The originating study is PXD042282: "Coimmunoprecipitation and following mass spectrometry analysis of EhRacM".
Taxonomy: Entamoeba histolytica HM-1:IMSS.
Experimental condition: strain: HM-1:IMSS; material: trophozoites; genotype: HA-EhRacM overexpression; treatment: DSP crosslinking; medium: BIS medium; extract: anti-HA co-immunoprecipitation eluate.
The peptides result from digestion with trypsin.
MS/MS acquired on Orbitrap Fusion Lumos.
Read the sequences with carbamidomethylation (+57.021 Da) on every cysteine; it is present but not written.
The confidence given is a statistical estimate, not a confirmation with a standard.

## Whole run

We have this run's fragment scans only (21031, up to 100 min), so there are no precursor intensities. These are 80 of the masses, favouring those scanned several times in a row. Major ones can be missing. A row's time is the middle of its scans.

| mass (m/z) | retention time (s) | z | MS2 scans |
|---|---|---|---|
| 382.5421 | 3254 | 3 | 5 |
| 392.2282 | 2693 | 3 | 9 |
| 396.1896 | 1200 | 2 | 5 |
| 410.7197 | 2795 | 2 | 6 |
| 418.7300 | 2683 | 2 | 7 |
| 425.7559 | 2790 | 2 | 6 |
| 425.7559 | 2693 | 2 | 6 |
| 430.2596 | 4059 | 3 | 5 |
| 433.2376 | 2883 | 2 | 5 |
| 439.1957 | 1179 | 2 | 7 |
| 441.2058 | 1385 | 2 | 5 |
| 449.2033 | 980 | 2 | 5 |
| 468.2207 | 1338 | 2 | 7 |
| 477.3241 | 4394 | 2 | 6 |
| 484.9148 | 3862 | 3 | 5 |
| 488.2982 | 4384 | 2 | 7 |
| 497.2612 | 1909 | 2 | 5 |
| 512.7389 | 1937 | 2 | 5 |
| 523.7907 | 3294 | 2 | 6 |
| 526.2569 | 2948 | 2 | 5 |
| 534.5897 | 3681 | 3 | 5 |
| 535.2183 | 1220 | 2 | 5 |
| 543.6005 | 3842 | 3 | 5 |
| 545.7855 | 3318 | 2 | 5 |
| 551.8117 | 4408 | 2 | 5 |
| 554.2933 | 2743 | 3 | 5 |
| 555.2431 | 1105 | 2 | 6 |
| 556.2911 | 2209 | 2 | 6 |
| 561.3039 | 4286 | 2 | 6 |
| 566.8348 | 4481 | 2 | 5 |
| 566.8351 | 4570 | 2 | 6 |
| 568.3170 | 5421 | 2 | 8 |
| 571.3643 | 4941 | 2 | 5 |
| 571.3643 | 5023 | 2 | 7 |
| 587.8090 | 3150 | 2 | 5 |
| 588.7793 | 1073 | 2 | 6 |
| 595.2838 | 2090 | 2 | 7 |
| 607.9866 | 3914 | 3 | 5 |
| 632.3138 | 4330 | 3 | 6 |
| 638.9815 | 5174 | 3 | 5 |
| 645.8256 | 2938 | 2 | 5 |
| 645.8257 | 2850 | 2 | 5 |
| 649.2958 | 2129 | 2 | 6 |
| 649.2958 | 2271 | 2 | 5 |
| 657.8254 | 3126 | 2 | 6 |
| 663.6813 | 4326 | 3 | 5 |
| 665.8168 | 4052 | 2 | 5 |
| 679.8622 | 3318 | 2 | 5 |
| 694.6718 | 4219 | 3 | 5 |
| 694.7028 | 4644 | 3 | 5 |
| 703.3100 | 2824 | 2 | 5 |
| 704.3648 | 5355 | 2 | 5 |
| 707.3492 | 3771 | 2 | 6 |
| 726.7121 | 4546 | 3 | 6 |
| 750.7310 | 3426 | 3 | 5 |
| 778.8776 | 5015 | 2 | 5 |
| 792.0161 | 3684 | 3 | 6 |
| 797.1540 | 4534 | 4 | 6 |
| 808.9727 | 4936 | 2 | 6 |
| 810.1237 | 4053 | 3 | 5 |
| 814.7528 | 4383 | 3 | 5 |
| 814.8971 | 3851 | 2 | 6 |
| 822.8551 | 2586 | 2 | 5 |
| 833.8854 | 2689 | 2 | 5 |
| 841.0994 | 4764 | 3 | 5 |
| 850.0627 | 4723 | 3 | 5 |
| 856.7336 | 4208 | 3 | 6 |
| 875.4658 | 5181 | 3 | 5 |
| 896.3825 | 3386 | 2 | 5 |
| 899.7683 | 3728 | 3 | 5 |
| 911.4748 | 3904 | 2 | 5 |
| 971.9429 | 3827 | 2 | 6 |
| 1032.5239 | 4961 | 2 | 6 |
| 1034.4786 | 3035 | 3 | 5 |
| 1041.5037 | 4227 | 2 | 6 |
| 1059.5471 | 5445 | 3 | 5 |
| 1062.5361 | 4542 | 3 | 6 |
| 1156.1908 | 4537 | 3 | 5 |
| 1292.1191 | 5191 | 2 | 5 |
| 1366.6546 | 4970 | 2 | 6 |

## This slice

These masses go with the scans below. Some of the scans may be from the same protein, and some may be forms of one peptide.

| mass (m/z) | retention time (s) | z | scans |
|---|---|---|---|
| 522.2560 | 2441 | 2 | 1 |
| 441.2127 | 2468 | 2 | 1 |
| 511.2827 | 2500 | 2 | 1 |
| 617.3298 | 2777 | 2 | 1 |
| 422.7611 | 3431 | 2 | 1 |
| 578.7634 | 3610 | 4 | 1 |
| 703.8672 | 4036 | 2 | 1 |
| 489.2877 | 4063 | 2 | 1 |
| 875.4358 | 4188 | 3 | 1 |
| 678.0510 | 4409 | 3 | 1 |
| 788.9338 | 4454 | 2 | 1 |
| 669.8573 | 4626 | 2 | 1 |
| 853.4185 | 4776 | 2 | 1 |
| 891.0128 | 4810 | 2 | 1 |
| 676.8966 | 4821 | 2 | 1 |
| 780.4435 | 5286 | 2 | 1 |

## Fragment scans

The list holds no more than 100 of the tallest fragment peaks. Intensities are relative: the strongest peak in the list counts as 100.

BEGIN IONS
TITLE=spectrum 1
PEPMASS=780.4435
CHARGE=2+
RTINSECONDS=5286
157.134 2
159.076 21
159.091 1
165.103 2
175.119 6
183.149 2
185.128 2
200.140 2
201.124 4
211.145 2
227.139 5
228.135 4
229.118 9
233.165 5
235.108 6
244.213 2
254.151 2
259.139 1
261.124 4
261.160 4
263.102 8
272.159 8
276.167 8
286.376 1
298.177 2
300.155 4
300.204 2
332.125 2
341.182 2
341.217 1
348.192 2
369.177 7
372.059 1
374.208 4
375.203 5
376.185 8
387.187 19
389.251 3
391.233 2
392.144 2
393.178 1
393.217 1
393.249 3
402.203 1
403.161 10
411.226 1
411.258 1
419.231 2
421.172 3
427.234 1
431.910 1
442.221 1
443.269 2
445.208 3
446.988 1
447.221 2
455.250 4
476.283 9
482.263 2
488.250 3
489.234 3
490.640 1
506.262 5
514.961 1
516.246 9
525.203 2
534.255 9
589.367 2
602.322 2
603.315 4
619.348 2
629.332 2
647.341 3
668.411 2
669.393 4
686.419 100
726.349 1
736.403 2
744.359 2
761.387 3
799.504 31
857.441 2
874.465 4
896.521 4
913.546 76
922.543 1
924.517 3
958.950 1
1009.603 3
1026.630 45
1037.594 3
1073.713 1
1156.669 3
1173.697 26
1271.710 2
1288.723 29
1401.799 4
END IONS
Interpretation: SALDFLNLPISITR - high
Explained peaks:
686.419 y6+
913.546 y8+
1026.630 y9+
799.504 y7+
1288.723 y11+
1173.697 y10+
159.076 b2+
387.187 b4+
534.255 b5+
476.283 y4+
516.246 b5-H2O+
229.118 internal LD
272.159 b3+
276.167 y2+
376.185 internal LDF
263.102 internal DF
369.177 b4-H2O+
235.108 internal DF-CO
175.119 y1+
375.203 internal FLN
506.262 a5+
233.165 internal FL-CO
874.465 b8+
896.521 y8-NH3+
300.155 internal ALD
1401.799 y12+
669.393 y6-NH3+
261.160 internal FL
228.135 internal LN
201.124 internal IS
647.341 b6+
761.387 b7+
1009.603 y9-NH3+
389.251 y3+
1156.669 y10-NH3+
254.151 b3-H2O+
619.348 a6+
589.367 y5+
629.332 b6-H2O+
211.145 internal LP
668.411 y6-H2O+
857.441 b8-NH3+
183.149 internal LP-CO
744.359 b7-NH3+
157.134 internal AL-CO
200.140 internal LN-CO
447.221 internal ALDF
298.177 internal PIS
1271.710 y11-NH3+
185.128 internal AL
411.258 internal LPIS
341.217 internal LNL
259.139 y2-NH3+

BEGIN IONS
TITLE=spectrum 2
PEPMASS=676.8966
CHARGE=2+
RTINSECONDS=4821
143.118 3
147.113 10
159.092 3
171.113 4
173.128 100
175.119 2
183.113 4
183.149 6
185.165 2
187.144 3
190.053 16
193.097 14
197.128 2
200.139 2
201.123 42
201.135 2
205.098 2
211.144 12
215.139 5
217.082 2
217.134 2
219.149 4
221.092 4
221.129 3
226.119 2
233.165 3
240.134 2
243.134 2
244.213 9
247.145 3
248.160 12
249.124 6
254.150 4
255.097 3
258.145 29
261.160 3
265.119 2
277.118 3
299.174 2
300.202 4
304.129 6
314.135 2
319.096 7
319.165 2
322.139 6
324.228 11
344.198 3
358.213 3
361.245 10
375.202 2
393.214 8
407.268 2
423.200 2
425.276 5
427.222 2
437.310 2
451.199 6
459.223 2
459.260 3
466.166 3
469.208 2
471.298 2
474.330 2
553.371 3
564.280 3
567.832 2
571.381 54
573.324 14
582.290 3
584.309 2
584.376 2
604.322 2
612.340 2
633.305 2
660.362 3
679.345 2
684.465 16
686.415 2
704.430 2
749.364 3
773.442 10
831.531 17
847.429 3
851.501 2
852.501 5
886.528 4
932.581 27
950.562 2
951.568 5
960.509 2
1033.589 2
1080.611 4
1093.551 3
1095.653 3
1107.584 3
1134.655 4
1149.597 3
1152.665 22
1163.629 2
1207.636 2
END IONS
Interpretation: SLGYTFLPIITK - high
Explained peaks:
173.128 a2+
571.381 y5+
201.123 b2+
258.145 b3+
932.581 y8+
1152.665 y10+
831.531 y7+
684.465 y6+
193.097 internal GY-CO
248.160 y2+
211.144 internal LP
324.228 internal LPI
361.245 y3+
147.113 y1+
304.129 internal GYT-H2O
183.149 internal LP-CO
322.139 internal GYT
249.124 internal TF
425.276 internal PIIT
215.139 internal IT
183.113 b2-H2O+
221.092 internal GY
1134.655 y10-H2O+
171.113 internal LG
358.213 internal FLP
187.144 internal IT-CO
143.118 internal LG-CO
261.160 internal FL
1095.653 y9+
221.129 internal TF-CO
459.260 internal TFLP
553.371 y5-H2O+
233.165 internal FL-CO
407.268 y7-H2O++
469.208 internal GYTF
197.128 internal IT-H2O
474.330 y4+
240.134 b3-H2O+
265.119 internal YT
437.310 internal LPII
471.298 internal FLPI
567.832 y10-H2O++

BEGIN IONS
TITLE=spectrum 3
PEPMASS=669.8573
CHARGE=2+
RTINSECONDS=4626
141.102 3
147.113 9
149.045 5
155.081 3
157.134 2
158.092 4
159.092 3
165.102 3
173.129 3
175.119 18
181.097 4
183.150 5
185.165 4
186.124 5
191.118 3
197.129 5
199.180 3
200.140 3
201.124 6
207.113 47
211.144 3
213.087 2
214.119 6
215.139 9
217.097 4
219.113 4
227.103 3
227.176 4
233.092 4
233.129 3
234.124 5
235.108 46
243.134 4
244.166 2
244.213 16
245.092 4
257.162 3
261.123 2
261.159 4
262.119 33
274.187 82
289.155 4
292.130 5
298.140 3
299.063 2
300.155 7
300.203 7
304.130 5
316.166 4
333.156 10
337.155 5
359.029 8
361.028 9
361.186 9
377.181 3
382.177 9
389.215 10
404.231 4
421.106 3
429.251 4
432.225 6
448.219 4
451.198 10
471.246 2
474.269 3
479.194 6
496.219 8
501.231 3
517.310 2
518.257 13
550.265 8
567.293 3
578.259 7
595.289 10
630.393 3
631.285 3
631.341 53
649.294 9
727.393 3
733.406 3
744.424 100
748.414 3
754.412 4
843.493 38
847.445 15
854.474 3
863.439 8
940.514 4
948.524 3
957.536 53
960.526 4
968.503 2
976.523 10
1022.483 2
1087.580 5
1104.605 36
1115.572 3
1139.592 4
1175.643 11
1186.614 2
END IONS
Interpretation: YAFNVILEDVR - high
Explained peaks:
744.424 y6+
274.187 y2+
631.341 y5+
957.536 y8+
207.113 a2+
235.108 b2+
843.493 y7+
1104.605 y9+
262.119 internal FN
175.119 y1+
518.257 y4+
1175.643 y10+
389.215 y3+
333.156 internal AFN
595.289 b5+
215.139 internal LE-CO
361.186 internal FNV
382.177 b3+
496.219 b4+
578.259 b5-NH3+
214.119 internal NV
479.194 b4-NH3+
432.225 internal AFNV
186.124 internal NV-CO
234.124 internal FN-CO
1087.580 y9-NH3+
227.176 internal IL
219.113 internal AF
217.097 b2-H2O+
940.514 y8-NH3+
158.092 y1-NH3+
243.134 internal LE
727.393 y6-NH3+
501.231 y4-NH3+
567.293 a5+
191.118 internal AF-CO
474.269 internal FNVI
257.162 y2-NH3+
199.180 internal IL-CO
471.246 internal ILED

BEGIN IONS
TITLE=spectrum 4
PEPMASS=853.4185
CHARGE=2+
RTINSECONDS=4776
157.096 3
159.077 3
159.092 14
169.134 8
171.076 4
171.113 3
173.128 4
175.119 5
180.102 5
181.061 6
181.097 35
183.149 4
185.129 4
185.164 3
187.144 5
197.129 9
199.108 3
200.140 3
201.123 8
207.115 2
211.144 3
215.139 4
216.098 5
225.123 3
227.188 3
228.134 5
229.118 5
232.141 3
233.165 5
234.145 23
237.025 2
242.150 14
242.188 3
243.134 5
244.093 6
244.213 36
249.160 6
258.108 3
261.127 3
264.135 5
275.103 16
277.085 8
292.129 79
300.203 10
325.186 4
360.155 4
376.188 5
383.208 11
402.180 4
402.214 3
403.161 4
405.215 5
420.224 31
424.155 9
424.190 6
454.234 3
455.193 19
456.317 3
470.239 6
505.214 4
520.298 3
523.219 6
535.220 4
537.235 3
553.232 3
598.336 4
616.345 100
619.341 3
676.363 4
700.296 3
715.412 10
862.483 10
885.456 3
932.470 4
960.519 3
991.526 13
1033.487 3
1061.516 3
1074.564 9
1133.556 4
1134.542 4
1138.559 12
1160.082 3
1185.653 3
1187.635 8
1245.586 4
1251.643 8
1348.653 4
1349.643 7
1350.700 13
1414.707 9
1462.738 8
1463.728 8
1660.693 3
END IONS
Interpretation: YQYLM[Oxidation]EFVPVWSK - high
Explained peaks:
616.345 y5+
292.129 b2+
420.224 y3+
234.145 y2+
455.193 b3+
275.103 b2-NH3+
159.092 imm(W)
1350.700 y11-CH4SO+
991.526 y8+
1138.559 y9+
383.208 internal PVW
862.483 y7+
715.412 y6+
1074.564 y9-CH4SO+
197.129 internal VP
1414.707 y11+
424.155 internal M[Oxidation]EF
277.085 internal M[Oxidation]E
1251.643 y10+
169.134 internal VP-CO
424.190 internal YLM[Oxidation]
470.239 internal PVWS
523.219 internal M[Oxidation]EFV
376.188 internal EFV
405.215 internal QYL
264.135 a2+
598.336 y5-H2O+
402.214 y3-H2O+
537.235 internal LM[Oxidation]EF
553.232 internal YLM[Oxidation]E
261.127 internal LM[Oxidation]

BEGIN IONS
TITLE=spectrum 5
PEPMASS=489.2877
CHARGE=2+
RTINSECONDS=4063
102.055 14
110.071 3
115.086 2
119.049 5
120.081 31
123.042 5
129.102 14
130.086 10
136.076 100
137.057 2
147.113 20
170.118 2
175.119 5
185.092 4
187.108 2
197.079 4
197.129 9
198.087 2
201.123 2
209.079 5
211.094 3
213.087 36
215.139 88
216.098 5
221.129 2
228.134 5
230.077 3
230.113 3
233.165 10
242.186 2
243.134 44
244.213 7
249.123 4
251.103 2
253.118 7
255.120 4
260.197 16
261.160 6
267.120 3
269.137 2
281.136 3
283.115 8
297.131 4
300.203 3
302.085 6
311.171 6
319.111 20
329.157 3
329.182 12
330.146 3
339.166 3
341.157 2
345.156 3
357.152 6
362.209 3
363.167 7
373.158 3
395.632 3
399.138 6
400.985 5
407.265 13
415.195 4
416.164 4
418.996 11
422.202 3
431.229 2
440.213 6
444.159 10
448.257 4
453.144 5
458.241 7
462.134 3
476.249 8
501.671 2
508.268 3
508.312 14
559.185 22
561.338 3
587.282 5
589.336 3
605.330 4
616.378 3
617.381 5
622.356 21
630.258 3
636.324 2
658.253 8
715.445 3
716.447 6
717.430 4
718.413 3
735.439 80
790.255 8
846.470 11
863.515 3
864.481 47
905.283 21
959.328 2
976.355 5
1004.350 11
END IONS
Interpretation: LELNTFLK - high
Explained peaks:
215.139 a2+
735.439 y6+
864.481 y7+
243.134 b2+
120.081 imm(F)
622.356 y5+
147.113 y1+
260.197 y2+
508.312 y4+
102.055 imm(E)
129.102 y1-H2O+
407.265 y3+
329.182 internal LNT
846.470 y7-H2O+
130.086 y1-NH3+
233.165 internal FL-CO
476.249 internal LNTF
363.167 internal NTF
311.171 internal LNT-H2O
261.160 internal FL
228.134 internal LN
216.098 internal NT
249.123 internal TF
717.430 y6-H2O+
605.330 y5-NH3+
345.156 internal NTF-H2O
362.209 internal TFL
718.413 y6-NH3+
198.087 internal NT-H2O
242.186 y2-H2O+
221.129 internal TF-CO

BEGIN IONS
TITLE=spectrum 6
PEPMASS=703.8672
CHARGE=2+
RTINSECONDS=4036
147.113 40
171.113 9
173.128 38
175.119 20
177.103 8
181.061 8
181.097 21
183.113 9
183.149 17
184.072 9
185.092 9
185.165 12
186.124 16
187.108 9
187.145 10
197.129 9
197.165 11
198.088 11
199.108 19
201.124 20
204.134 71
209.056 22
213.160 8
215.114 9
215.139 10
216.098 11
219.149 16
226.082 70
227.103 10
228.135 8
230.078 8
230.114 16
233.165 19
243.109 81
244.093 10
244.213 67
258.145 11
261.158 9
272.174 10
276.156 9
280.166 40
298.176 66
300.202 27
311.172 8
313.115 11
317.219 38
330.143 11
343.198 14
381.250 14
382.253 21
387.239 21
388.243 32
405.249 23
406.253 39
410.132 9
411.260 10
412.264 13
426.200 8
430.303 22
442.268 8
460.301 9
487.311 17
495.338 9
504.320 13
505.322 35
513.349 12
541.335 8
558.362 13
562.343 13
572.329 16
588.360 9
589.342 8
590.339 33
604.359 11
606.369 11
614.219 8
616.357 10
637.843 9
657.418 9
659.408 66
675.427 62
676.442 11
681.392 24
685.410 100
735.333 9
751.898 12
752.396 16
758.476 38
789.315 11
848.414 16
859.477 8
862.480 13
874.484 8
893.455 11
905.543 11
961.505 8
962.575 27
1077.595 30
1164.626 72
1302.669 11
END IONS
Interpretation: NQSDGFVTQLIGK - high
Explained peaks:
243.109 b2+
1164.626 y11+
204.134 y2+
226.082 b2-NH3+
659.408 y6+
147.113 y1+
758.476 y7+
317.219 y3+
1077.595 y10+
962.575 y9+
430.303 y4+
186.124 y2-H2O+
343.198 internal TQL
558.362 y5+
905.543 y8+
330.143 b3+
313.115 b3-NH3+
187.108 y2-NH3+
637.843 y12-H2O++
215.114 a2+
442.268 internal VTQL
541.335 y5-NH3+

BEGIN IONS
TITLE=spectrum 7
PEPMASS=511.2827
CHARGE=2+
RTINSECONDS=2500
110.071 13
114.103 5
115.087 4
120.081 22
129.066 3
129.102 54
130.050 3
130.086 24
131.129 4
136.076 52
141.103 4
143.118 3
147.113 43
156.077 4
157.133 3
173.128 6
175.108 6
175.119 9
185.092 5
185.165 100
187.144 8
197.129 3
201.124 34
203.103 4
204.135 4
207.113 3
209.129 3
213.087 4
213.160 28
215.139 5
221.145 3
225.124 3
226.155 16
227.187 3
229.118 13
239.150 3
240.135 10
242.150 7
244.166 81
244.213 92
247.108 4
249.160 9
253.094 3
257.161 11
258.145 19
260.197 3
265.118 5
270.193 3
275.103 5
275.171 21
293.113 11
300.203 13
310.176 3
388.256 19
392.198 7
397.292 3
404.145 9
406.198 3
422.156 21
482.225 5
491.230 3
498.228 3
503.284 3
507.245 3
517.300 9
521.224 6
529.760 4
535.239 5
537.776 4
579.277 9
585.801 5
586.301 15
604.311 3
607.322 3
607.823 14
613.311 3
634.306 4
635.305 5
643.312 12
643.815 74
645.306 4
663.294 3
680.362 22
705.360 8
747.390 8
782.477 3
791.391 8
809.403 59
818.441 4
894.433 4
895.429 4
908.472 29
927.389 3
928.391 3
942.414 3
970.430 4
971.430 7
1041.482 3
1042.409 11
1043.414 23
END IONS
Interpretation: IVEYEIQK - high
Explained peaks:
185.165 a2+
809.403 y6+
129.102 y1-H2O+
136.076 imm(Y)
147.113 y1+
908.472 y7+
213.160 b2+
130.086 y1-NH3+
680.362 y5+
422.156 internal EYE
275.171 y2+
258.145 y2-NH3+
388.256 y3+
257.161 y2-H2O+
404.145 internal EYE-H2O
517.300 y4+
747.390 b6+
791.391 y6-H2O+
521.224 internal VEYE
535.239 internal EYEI
634.306 b5+
406.198 internal YEI

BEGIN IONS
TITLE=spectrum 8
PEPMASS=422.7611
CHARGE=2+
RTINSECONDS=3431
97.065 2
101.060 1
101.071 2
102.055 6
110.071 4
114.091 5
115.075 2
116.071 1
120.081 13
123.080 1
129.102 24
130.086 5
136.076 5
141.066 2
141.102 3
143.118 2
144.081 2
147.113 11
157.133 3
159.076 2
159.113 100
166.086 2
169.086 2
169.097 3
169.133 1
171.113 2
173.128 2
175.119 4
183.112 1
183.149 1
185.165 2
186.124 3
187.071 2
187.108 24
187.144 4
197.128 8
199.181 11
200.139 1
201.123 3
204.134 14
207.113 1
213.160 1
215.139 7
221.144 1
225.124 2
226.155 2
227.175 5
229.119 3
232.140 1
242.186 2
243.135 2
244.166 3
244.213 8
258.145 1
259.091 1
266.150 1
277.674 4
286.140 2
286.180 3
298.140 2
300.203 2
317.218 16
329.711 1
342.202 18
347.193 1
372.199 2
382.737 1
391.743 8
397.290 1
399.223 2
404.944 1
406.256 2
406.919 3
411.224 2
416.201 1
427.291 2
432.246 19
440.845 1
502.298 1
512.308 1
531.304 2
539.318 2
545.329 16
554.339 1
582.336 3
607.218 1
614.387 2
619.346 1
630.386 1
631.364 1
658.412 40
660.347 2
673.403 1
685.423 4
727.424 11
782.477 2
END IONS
Interpretation: SVLIDLGK - high
Explained peaks:
159.113 a2+
658.412 y6+
129.102 y1-H2O+
187.108 b2+
432.246 y4+
342.202 internal LID
317.218 y3+
545.329 y5+
204.134 y2+
199.181 internal LI-CO
147.113 y1+
227.175 internal LI
130.086 y1-NH3+
229.119 internal ID
186.124 y2-H2O+
201.123 internal ID-CO
169.097 b2-H2O+
399.223 internal IDLG
143.118 internal LG-CO
286.140 internal DLG
171.113 internal LG
185.165 internal VL-CO
213.160 internal VL
329.711 y6++

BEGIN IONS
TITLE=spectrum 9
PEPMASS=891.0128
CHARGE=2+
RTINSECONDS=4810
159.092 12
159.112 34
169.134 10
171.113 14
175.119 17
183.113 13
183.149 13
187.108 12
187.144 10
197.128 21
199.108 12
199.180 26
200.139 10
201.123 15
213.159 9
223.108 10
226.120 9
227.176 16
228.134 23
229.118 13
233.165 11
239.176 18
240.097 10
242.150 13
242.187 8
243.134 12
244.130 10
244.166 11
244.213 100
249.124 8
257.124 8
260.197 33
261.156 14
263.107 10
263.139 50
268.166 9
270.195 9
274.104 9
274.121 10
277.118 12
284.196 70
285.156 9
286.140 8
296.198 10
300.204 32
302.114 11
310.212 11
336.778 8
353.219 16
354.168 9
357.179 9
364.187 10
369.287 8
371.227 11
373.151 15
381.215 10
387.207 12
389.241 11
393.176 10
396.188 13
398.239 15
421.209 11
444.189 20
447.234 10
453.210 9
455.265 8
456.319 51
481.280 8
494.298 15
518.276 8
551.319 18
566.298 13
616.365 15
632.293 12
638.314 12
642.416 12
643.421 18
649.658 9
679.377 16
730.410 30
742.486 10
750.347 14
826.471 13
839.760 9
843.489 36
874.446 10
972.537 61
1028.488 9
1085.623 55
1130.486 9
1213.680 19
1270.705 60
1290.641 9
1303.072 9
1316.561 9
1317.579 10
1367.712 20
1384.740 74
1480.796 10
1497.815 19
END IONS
Interpretation: LGILNGQIELNNLELK - high
Explained peaks:
1384.740 y12+
284.196 b3+
972.537 y8+
1270.705 y11+
1085.623 y9+
843.489 y7+
260.197 y2+
730.410 y6+
1367.712 y12-NH3+
1497.815 y13+
1213.680 y10+
551.319 b6-NH3+
679.377 b7-NH3+
616.365 y5+
494.298 b5-NH3+
398.239 internal GILN
171.113 b2+
826.471 y7-NH3+
371.227 y3-H2O+
389.241 y3+
1480.796 y13-NH3+
285.156 internal LNG
357.179 internal ELN
242.187 y2-H2O+
455.265 internal LNNL

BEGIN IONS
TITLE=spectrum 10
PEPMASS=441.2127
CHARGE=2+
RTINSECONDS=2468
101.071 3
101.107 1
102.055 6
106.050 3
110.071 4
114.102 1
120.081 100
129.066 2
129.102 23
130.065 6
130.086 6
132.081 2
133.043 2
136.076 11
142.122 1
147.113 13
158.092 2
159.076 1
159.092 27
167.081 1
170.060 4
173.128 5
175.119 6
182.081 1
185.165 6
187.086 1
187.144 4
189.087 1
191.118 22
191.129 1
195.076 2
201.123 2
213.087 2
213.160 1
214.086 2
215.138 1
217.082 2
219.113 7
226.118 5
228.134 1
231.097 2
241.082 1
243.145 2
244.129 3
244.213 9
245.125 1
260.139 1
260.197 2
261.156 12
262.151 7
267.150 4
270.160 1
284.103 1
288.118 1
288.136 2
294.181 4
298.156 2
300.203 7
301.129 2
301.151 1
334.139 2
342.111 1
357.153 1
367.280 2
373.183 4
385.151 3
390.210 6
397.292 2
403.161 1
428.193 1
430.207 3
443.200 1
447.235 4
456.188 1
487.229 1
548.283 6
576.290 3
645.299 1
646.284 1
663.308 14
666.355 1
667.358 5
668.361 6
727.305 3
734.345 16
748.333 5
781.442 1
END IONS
Interpretation: FADTWNK - high
Explained peaks:
120.081 imm(F)
159.092 imm(W)
129.102 y1-H2O+
191.118 a2+
734.345 y6+
663.308 y5+
147.113 y1+
261.156 y2+
219.113 b2+
130.086 y1-NH3+
548.283 y4+
447.235 y3+
244.129 y2-NH3+
430.207 y3-NH3+
385.151 internal DTW-H2O
217.082 internal DT
288.136 internal TW
243.145 y2-H2O+
301.129 internal WN
334.139 b3+
645.299 y5-H2O+
403.161 internal DTW
646.284 y5-NH3+
288.118 internal ADT
189.087 internal DT-CO
260.139 internal TW-CO
101.107 imm(K)

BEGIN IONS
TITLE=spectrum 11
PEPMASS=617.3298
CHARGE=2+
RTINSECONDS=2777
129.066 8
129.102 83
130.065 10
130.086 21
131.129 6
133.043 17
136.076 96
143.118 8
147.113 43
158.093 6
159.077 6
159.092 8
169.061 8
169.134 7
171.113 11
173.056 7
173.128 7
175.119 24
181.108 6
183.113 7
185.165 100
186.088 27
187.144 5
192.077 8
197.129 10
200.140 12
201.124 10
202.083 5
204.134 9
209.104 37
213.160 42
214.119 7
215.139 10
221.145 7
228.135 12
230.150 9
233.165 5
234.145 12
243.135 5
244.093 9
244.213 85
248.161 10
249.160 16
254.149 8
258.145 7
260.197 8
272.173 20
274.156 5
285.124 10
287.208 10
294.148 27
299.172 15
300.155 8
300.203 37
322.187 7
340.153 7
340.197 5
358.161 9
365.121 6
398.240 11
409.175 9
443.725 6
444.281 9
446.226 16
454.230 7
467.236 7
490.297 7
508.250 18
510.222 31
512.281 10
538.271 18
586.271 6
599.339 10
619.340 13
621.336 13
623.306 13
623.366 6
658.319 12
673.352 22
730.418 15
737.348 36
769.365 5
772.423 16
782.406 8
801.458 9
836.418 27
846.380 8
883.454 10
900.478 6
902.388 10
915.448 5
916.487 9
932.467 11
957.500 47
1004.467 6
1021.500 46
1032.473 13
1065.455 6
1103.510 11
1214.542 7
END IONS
Interpretation: VLGQVNITDM[Oxidation]K - high
Explained peaks:
185.165 a2+
129.102 y1-H2O+
957.500 y9-CH4SO+
1021.500 y9+
147.113 y1+
213.160 b2+
737.348 y6+
510.222 y4+
294.148 y2+
836.418 y7+
673.352 y6-CH4SO+
130.086 y1-NH3+
772.423 y7-CH4SO+
446.226 y4-CH4SO+
299.172 internal LGQ
623.306 y5+
398.240 b4+
409.175 y3+
230.150 y2-CH4SO+
1004.467 y9-NH3+
900.478 y8-CH4SO+
Likely interfering peptide: EADKEAYCTYEITTR, 3+, precursor 617.28. Ions: y1+ 175.119, y4+ 490.297, y5+ 619.340, y6+ 782.406, y7+ 883.454

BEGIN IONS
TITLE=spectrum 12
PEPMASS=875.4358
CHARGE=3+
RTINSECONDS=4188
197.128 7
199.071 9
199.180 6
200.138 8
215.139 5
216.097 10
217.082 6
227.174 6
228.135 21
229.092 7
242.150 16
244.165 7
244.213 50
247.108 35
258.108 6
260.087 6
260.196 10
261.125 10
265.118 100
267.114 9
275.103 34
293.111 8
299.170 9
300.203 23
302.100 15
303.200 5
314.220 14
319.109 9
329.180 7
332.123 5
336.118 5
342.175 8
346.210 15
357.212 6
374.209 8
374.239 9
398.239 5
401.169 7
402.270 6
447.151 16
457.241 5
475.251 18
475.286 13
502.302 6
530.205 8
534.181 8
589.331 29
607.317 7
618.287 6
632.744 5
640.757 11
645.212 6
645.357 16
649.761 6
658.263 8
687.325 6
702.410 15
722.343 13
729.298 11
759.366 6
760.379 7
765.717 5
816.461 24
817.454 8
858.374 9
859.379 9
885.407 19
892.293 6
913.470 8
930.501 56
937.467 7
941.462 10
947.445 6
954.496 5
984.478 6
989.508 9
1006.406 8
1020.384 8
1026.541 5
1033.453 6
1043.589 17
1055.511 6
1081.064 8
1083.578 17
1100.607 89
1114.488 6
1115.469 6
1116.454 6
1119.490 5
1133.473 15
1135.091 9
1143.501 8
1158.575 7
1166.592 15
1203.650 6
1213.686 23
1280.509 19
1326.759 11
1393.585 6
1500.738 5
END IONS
Interpretation: EYGDSENDKLM[Oxidation]LLGINNLNTNIK - high
Explained peaks:
265.118 a2+
1100.607 y10+
930.501 y8+
275.103 b2-H2O+
589.331 y5+
816.461 y7+
1213.686 y11+
228.135 internal IN
1280.509 b11-H2O+
1043.589 y9+
1083.578 y10-NH3+
447.151 b4-H2O+
1166.592 y21++
702.410 y6+
1133.473 b10-H2O+
475.286 y4+
640.757 b11-H2O++
1326.759 y12+
261.125 internal LM[Oxidation]
216.097 internal NT
260.196 y2+
199.071 internal SE-H2O
374.239 y3+
913.470 y8-NH3+
293.111 b2+
374.209 internal LM[Oxidation]L
1020.384 b9-H2O+
534.181 b5-H2O+
200.138 internal IN-CO
342.175 internal INN
329.180 internal LNT
229.092 internal NN
260.087 internal GDS
357.212 y3-NH3+
649.761 b11++
502.302 internal KLM[Oxidation]L
227.174 internal LL
199.180 internal LL-CO
217.082 internal SE
1393.585 b12-H2O+
892.293 b8-H2O+
332.123 b3-H2O+
457.241 y8-NH3++
1026.541 y9-NH3+
398.239 internal LGIN
336.118 internal YGD

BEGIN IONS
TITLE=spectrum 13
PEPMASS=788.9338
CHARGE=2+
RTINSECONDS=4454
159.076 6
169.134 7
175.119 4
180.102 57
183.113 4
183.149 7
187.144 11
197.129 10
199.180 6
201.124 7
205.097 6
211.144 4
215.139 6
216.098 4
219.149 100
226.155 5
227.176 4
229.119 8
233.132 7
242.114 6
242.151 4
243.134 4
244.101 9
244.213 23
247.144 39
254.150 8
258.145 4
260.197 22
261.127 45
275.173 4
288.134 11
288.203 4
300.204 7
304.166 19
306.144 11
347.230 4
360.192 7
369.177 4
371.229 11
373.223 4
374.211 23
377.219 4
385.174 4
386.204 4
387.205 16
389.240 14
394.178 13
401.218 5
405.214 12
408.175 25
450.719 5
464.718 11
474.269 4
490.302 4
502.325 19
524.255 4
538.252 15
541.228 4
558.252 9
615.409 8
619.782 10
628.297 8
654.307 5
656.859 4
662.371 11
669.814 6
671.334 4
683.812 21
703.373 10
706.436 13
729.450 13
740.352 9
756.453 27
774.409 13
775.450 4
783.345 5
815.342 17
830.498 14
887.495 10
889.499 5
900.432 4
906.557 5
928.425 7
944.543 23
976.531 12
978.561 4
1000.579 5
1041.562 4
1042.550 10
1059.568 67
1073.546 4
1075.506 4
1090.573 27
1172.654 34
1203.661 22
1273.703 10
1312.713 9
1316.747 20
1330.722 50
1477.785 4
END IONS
Interpretation: VFGTIDNTNLLELK - high
Explained peaks:
219.149 a2+
1059.568 y9+
1330.722 y12+
247.144 b2+
1172.654 y10+
944.543 y8+
260.197 y2+
502.325 y4+
304.166 b3+
387.205 b4-H2O+
389.240 y3+
830.498 y7+
729.450 y6+
405.214 b4+
371.229 y3-H2O+
187.144 internal TI-CO
306.144 internal FGT
288.134 internal FGT-H2O
1042.550 y9-NH3+
1273.703 y11+
197.129 internal TI-H2O
1312.713 y12-H2O+
615.409 y5+
229.119 internal ID
201.124 internal ID-CO
205.097 internal FG
159.076 internal GT
215.139 internal TI
199.180 internal LL-CO
1041.562 y9-H2O+
1477.785 y13+
243.134 internal LE
377.219 a4+
216.098 internal NT
656.859 y12-H2O++
227.176 internal LL

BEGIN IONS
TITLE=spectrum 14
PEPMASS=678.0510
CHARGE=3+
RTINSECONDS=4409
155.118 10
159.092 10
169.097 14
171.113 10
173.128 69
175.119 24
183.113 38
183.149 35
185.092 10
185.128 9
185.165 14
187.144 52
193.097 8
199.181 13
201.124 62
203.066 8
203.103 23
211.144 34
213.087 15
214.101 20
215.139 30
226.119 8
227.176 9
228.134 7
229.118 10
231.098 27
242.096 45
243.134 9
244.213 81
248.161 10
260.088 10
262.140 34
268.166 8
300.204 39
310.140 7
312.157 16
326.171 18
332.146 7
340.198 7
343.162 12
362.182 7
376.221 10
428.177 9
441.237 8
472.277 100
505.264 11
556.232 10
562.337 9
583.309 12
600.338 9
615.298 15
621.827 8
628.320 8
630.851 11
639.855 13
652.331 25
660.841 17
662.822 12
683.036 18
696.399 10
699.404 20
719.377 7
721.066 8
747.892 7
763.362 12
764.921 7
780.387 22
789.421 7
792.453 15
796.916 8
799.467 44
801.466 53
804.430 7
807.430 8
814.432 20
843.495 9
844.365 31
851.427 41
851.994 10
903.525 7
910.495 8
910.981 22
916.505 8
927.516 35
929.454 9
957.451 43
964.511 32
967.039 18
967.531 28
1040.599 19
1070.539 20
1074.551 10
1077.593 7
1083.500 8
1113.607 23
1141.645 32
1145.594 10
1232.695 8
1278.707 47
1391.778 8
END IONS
Interpretation: VTETPLIHTIIDVQPLDK - high
Explained peaks:
472.277 y4+
173.128 a2+
201.124 b2+
801.466 y14++
1278.707 y11+
183.113 b2-H2O+
927.516 y8+
262.140 y2+
1141.645 y10+
814.432 y7+
699.404 y6+
1040.599 y9+
326.171 internal PLD
967.039 y17++
312.157 b3-H2O+
639.855 y11++
583.309 y5-NH3+
343.162 internal DVQ
630.851 y11-H2O++
851.994 y15++
696.399 y12++
562.337 internal PLIHT
600.338 y5+
910.495 y8-NH3+
916.505 y16++
441.237 internal ETPL
332.146 internal TET

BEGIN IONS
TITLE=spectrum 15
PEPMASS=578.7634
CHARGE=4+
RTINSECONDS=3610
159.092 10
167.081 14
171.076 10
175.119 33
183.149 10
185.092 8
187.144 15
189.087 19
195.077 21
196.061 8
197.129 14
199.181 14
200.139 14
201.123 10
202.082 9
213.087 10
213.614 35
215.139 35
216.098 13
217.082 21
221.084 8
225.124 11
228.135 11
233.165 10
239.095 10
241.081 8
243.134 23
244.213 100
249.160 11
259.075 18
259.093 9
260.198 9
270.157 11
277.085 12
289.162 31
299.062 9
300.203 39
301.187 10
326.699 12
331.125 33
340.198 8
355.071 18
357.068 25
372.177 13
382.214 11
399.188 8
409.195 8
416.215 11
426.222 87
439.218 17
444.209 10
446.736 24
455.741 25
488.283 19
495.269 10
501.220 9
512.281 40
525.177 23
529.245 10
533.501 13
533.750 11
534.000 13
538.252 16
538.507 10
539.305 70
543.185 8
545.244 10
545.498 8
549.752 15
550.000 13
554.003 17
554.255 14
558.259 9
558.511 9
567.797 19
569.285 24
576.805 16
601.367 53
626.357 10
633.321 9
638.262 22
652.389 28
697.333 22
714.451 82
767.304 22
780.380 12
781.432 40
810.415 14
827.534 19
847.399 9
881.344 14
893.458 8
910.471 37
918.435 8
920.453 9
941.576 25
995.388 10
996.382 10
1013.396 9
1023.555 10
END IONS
Interpretation: EM[Oxidation]EHLENNM[Oxidation]ELEEILHNR - high
Explained peaks:
426.222 y3+
539.305 y4+
781.432 y6+
512.281 y8++
910.471 y7+
213.614 y3++
175.119 y1+
289.162 y2+
652.389 y5+
455.741 y7++
446.736 y7-H2O++
525.177 b4-H2O+
767.304 b6-H2O+
638.262 b5-H2O+
567.797 y9-H2O++
259.075 b2-H2O+
576.805 y9++
881.344 b7-H2O+
372.177 internal ELE
326.699 y5++
277.085 b2+
270.157 y4++
382.214 y6-H2O++
1023.555 y8+
213.087 b2-CH4SO+
996.382 b8-NH3+
995.388 b8-H2O+
1013.396 b8+
501.220 internal ELEE
543.185 b4+
893.458 y7-NH3+
409.195 y3-NH3+
Likely interfering peptide: TDNLLLNNIK, 2+, precursor 579.33. Ions: b2+ 217.082, y2+ 260.198, b3+ 331.125, b4+ 444.209, y4+ 488.283, y5+ 601.367, y6+ 714.451, y7+ 827.534, y8+ 941.576

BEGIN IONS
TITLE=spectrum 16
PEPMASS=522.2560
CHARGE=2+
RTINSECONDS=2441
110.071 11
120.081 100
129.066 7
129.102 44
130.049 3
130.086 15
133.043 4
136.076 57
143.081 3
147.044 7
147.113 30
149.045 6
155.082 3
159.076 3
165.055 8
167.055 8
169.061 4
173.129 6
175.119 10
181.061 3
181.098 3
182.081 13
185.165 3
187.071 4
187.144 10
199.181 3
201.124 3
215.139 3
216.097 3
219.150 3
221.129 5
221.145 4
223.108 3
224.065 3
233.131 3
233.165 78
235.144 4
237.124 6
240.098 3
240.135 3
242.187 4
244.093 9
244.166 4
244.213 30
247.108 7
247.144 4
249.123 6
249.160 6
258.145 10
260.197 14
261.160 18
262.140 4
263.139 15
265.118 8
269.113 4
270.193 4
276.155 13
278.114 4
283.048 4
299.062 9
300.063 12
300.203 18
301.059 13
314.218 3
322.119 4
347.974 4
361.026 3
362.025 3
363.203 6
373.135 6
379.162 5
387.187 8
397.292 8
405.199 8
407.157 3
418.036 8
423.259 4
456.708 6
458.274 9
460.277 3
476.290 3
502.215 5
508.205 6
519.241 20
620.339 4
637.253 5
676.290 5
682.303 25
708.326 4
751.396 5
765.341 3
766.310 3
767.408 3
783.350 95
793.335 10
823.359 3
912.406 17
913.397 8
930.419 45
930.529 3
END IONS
Interpretation: IFTYNEEK - high
Explained peaks:
120.081 imm(F)
783.350 y6+
233.165 a2+
136.076 imm(Y)
930.419 y7+
129.102 y1-H2O+
147.113 y1+
682.303 y5+
519.241 y4+
261.160 b2+
912.406 y7-H2O+
130.086 y1-NH3+
276.155 y2+
258.145 y2-H2O+
244.093 internal NE
387.187 y3-H2O+
913.397 y7-NH3+
265.118 internal TY
405.199 y3+
247.108 internal TY-H2O
373.135 internal NEE
237.124 internal TY-CO
456.708 y7-H2O++
508.205 internal TYNE
249.123 internal FT
221.129 internal FT-CO
502.215 y4-NH3+
379.162 internal TYN
278.114 internal YN
765.341 y6-H2O+
407.157 internal YNE
216.097 internal NE-CO

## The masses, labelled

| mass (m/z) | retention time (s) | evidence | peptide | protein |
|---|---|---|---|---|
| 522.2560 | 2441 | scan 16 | IFTYNEEK | Chorein, putative (C4LTZ3) |
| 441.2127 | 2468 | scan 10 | FADTWNK | Chorein, putative (C4LTZ3) |
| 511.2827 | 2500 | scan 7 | IVEYEIQK | Chorein, putative (C4LTZ3) |
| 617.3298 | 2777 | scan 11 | VLGQVNITDM[Oxidation]K | Chorein, putative (C4LTZ3) |
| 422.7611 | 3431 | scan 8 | SVLIDLGK | Chorein, putative (C4LTZ3) |
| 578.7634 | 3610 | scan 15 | EM[Oxidation]EHLENNM[Oxidation]ELEEILHNR | Chorein, putative (C4LTZ3) |
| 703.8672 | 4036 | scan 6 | NQSDGFVTQLIGK | Chorein, putative (C4LTZ3) |
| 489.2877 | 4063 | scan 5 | LELNTFLK | Chorein, putative (C4LTZ3) |
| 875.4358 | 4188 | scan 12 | EYGDSENDKLM[Oxidation]LLGINNLNTNIK | Chorein, putative (C4LTZ3) |
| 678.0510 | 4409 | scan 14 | VTETPLIHTIIDVQPLDK | Chorein, putative (C4LTZ3) |
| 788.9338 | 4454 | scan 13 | VFGTIDNTNLLELK | Chorein, putative (C4LTZ3) |
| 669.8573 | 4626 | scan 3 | YAFNVILEDVR | Chorein, putative (C4LTZ3) |
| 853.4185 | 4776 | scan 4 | YQYLM[Oxidation]EFVPVWSK | Chorein, putative (C4LTZ3) |
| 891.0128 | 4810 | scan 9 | LGILNGQIELNNLELK | Chorein, putative (C4LTZ3) |
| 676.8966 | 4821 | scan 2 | SLGYTFLPIITK | Chorein, putative (C4LTZ3) |
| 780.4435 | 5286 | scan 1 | SALDFLNLPISITR | Chorein, putative (C4LTZ3) |

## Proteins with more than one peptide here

- Scans 1, 2, 3, 4, 5, 6, 7, 8, 9, 10, 11, 12, 13, 14, 15 and 16: 16 peptides of Chorein, putative (EHI_067970, C4LTZ3). These scans cover residues 31-46, 48-61, 97-104, 117-124, 131-143, 273-283, 330-340, 362-373, 378-395, 400-407, 531-548, 596-602, 649-656, 739-751, 1357-1379 and 1412-1425 of its 3346 residues.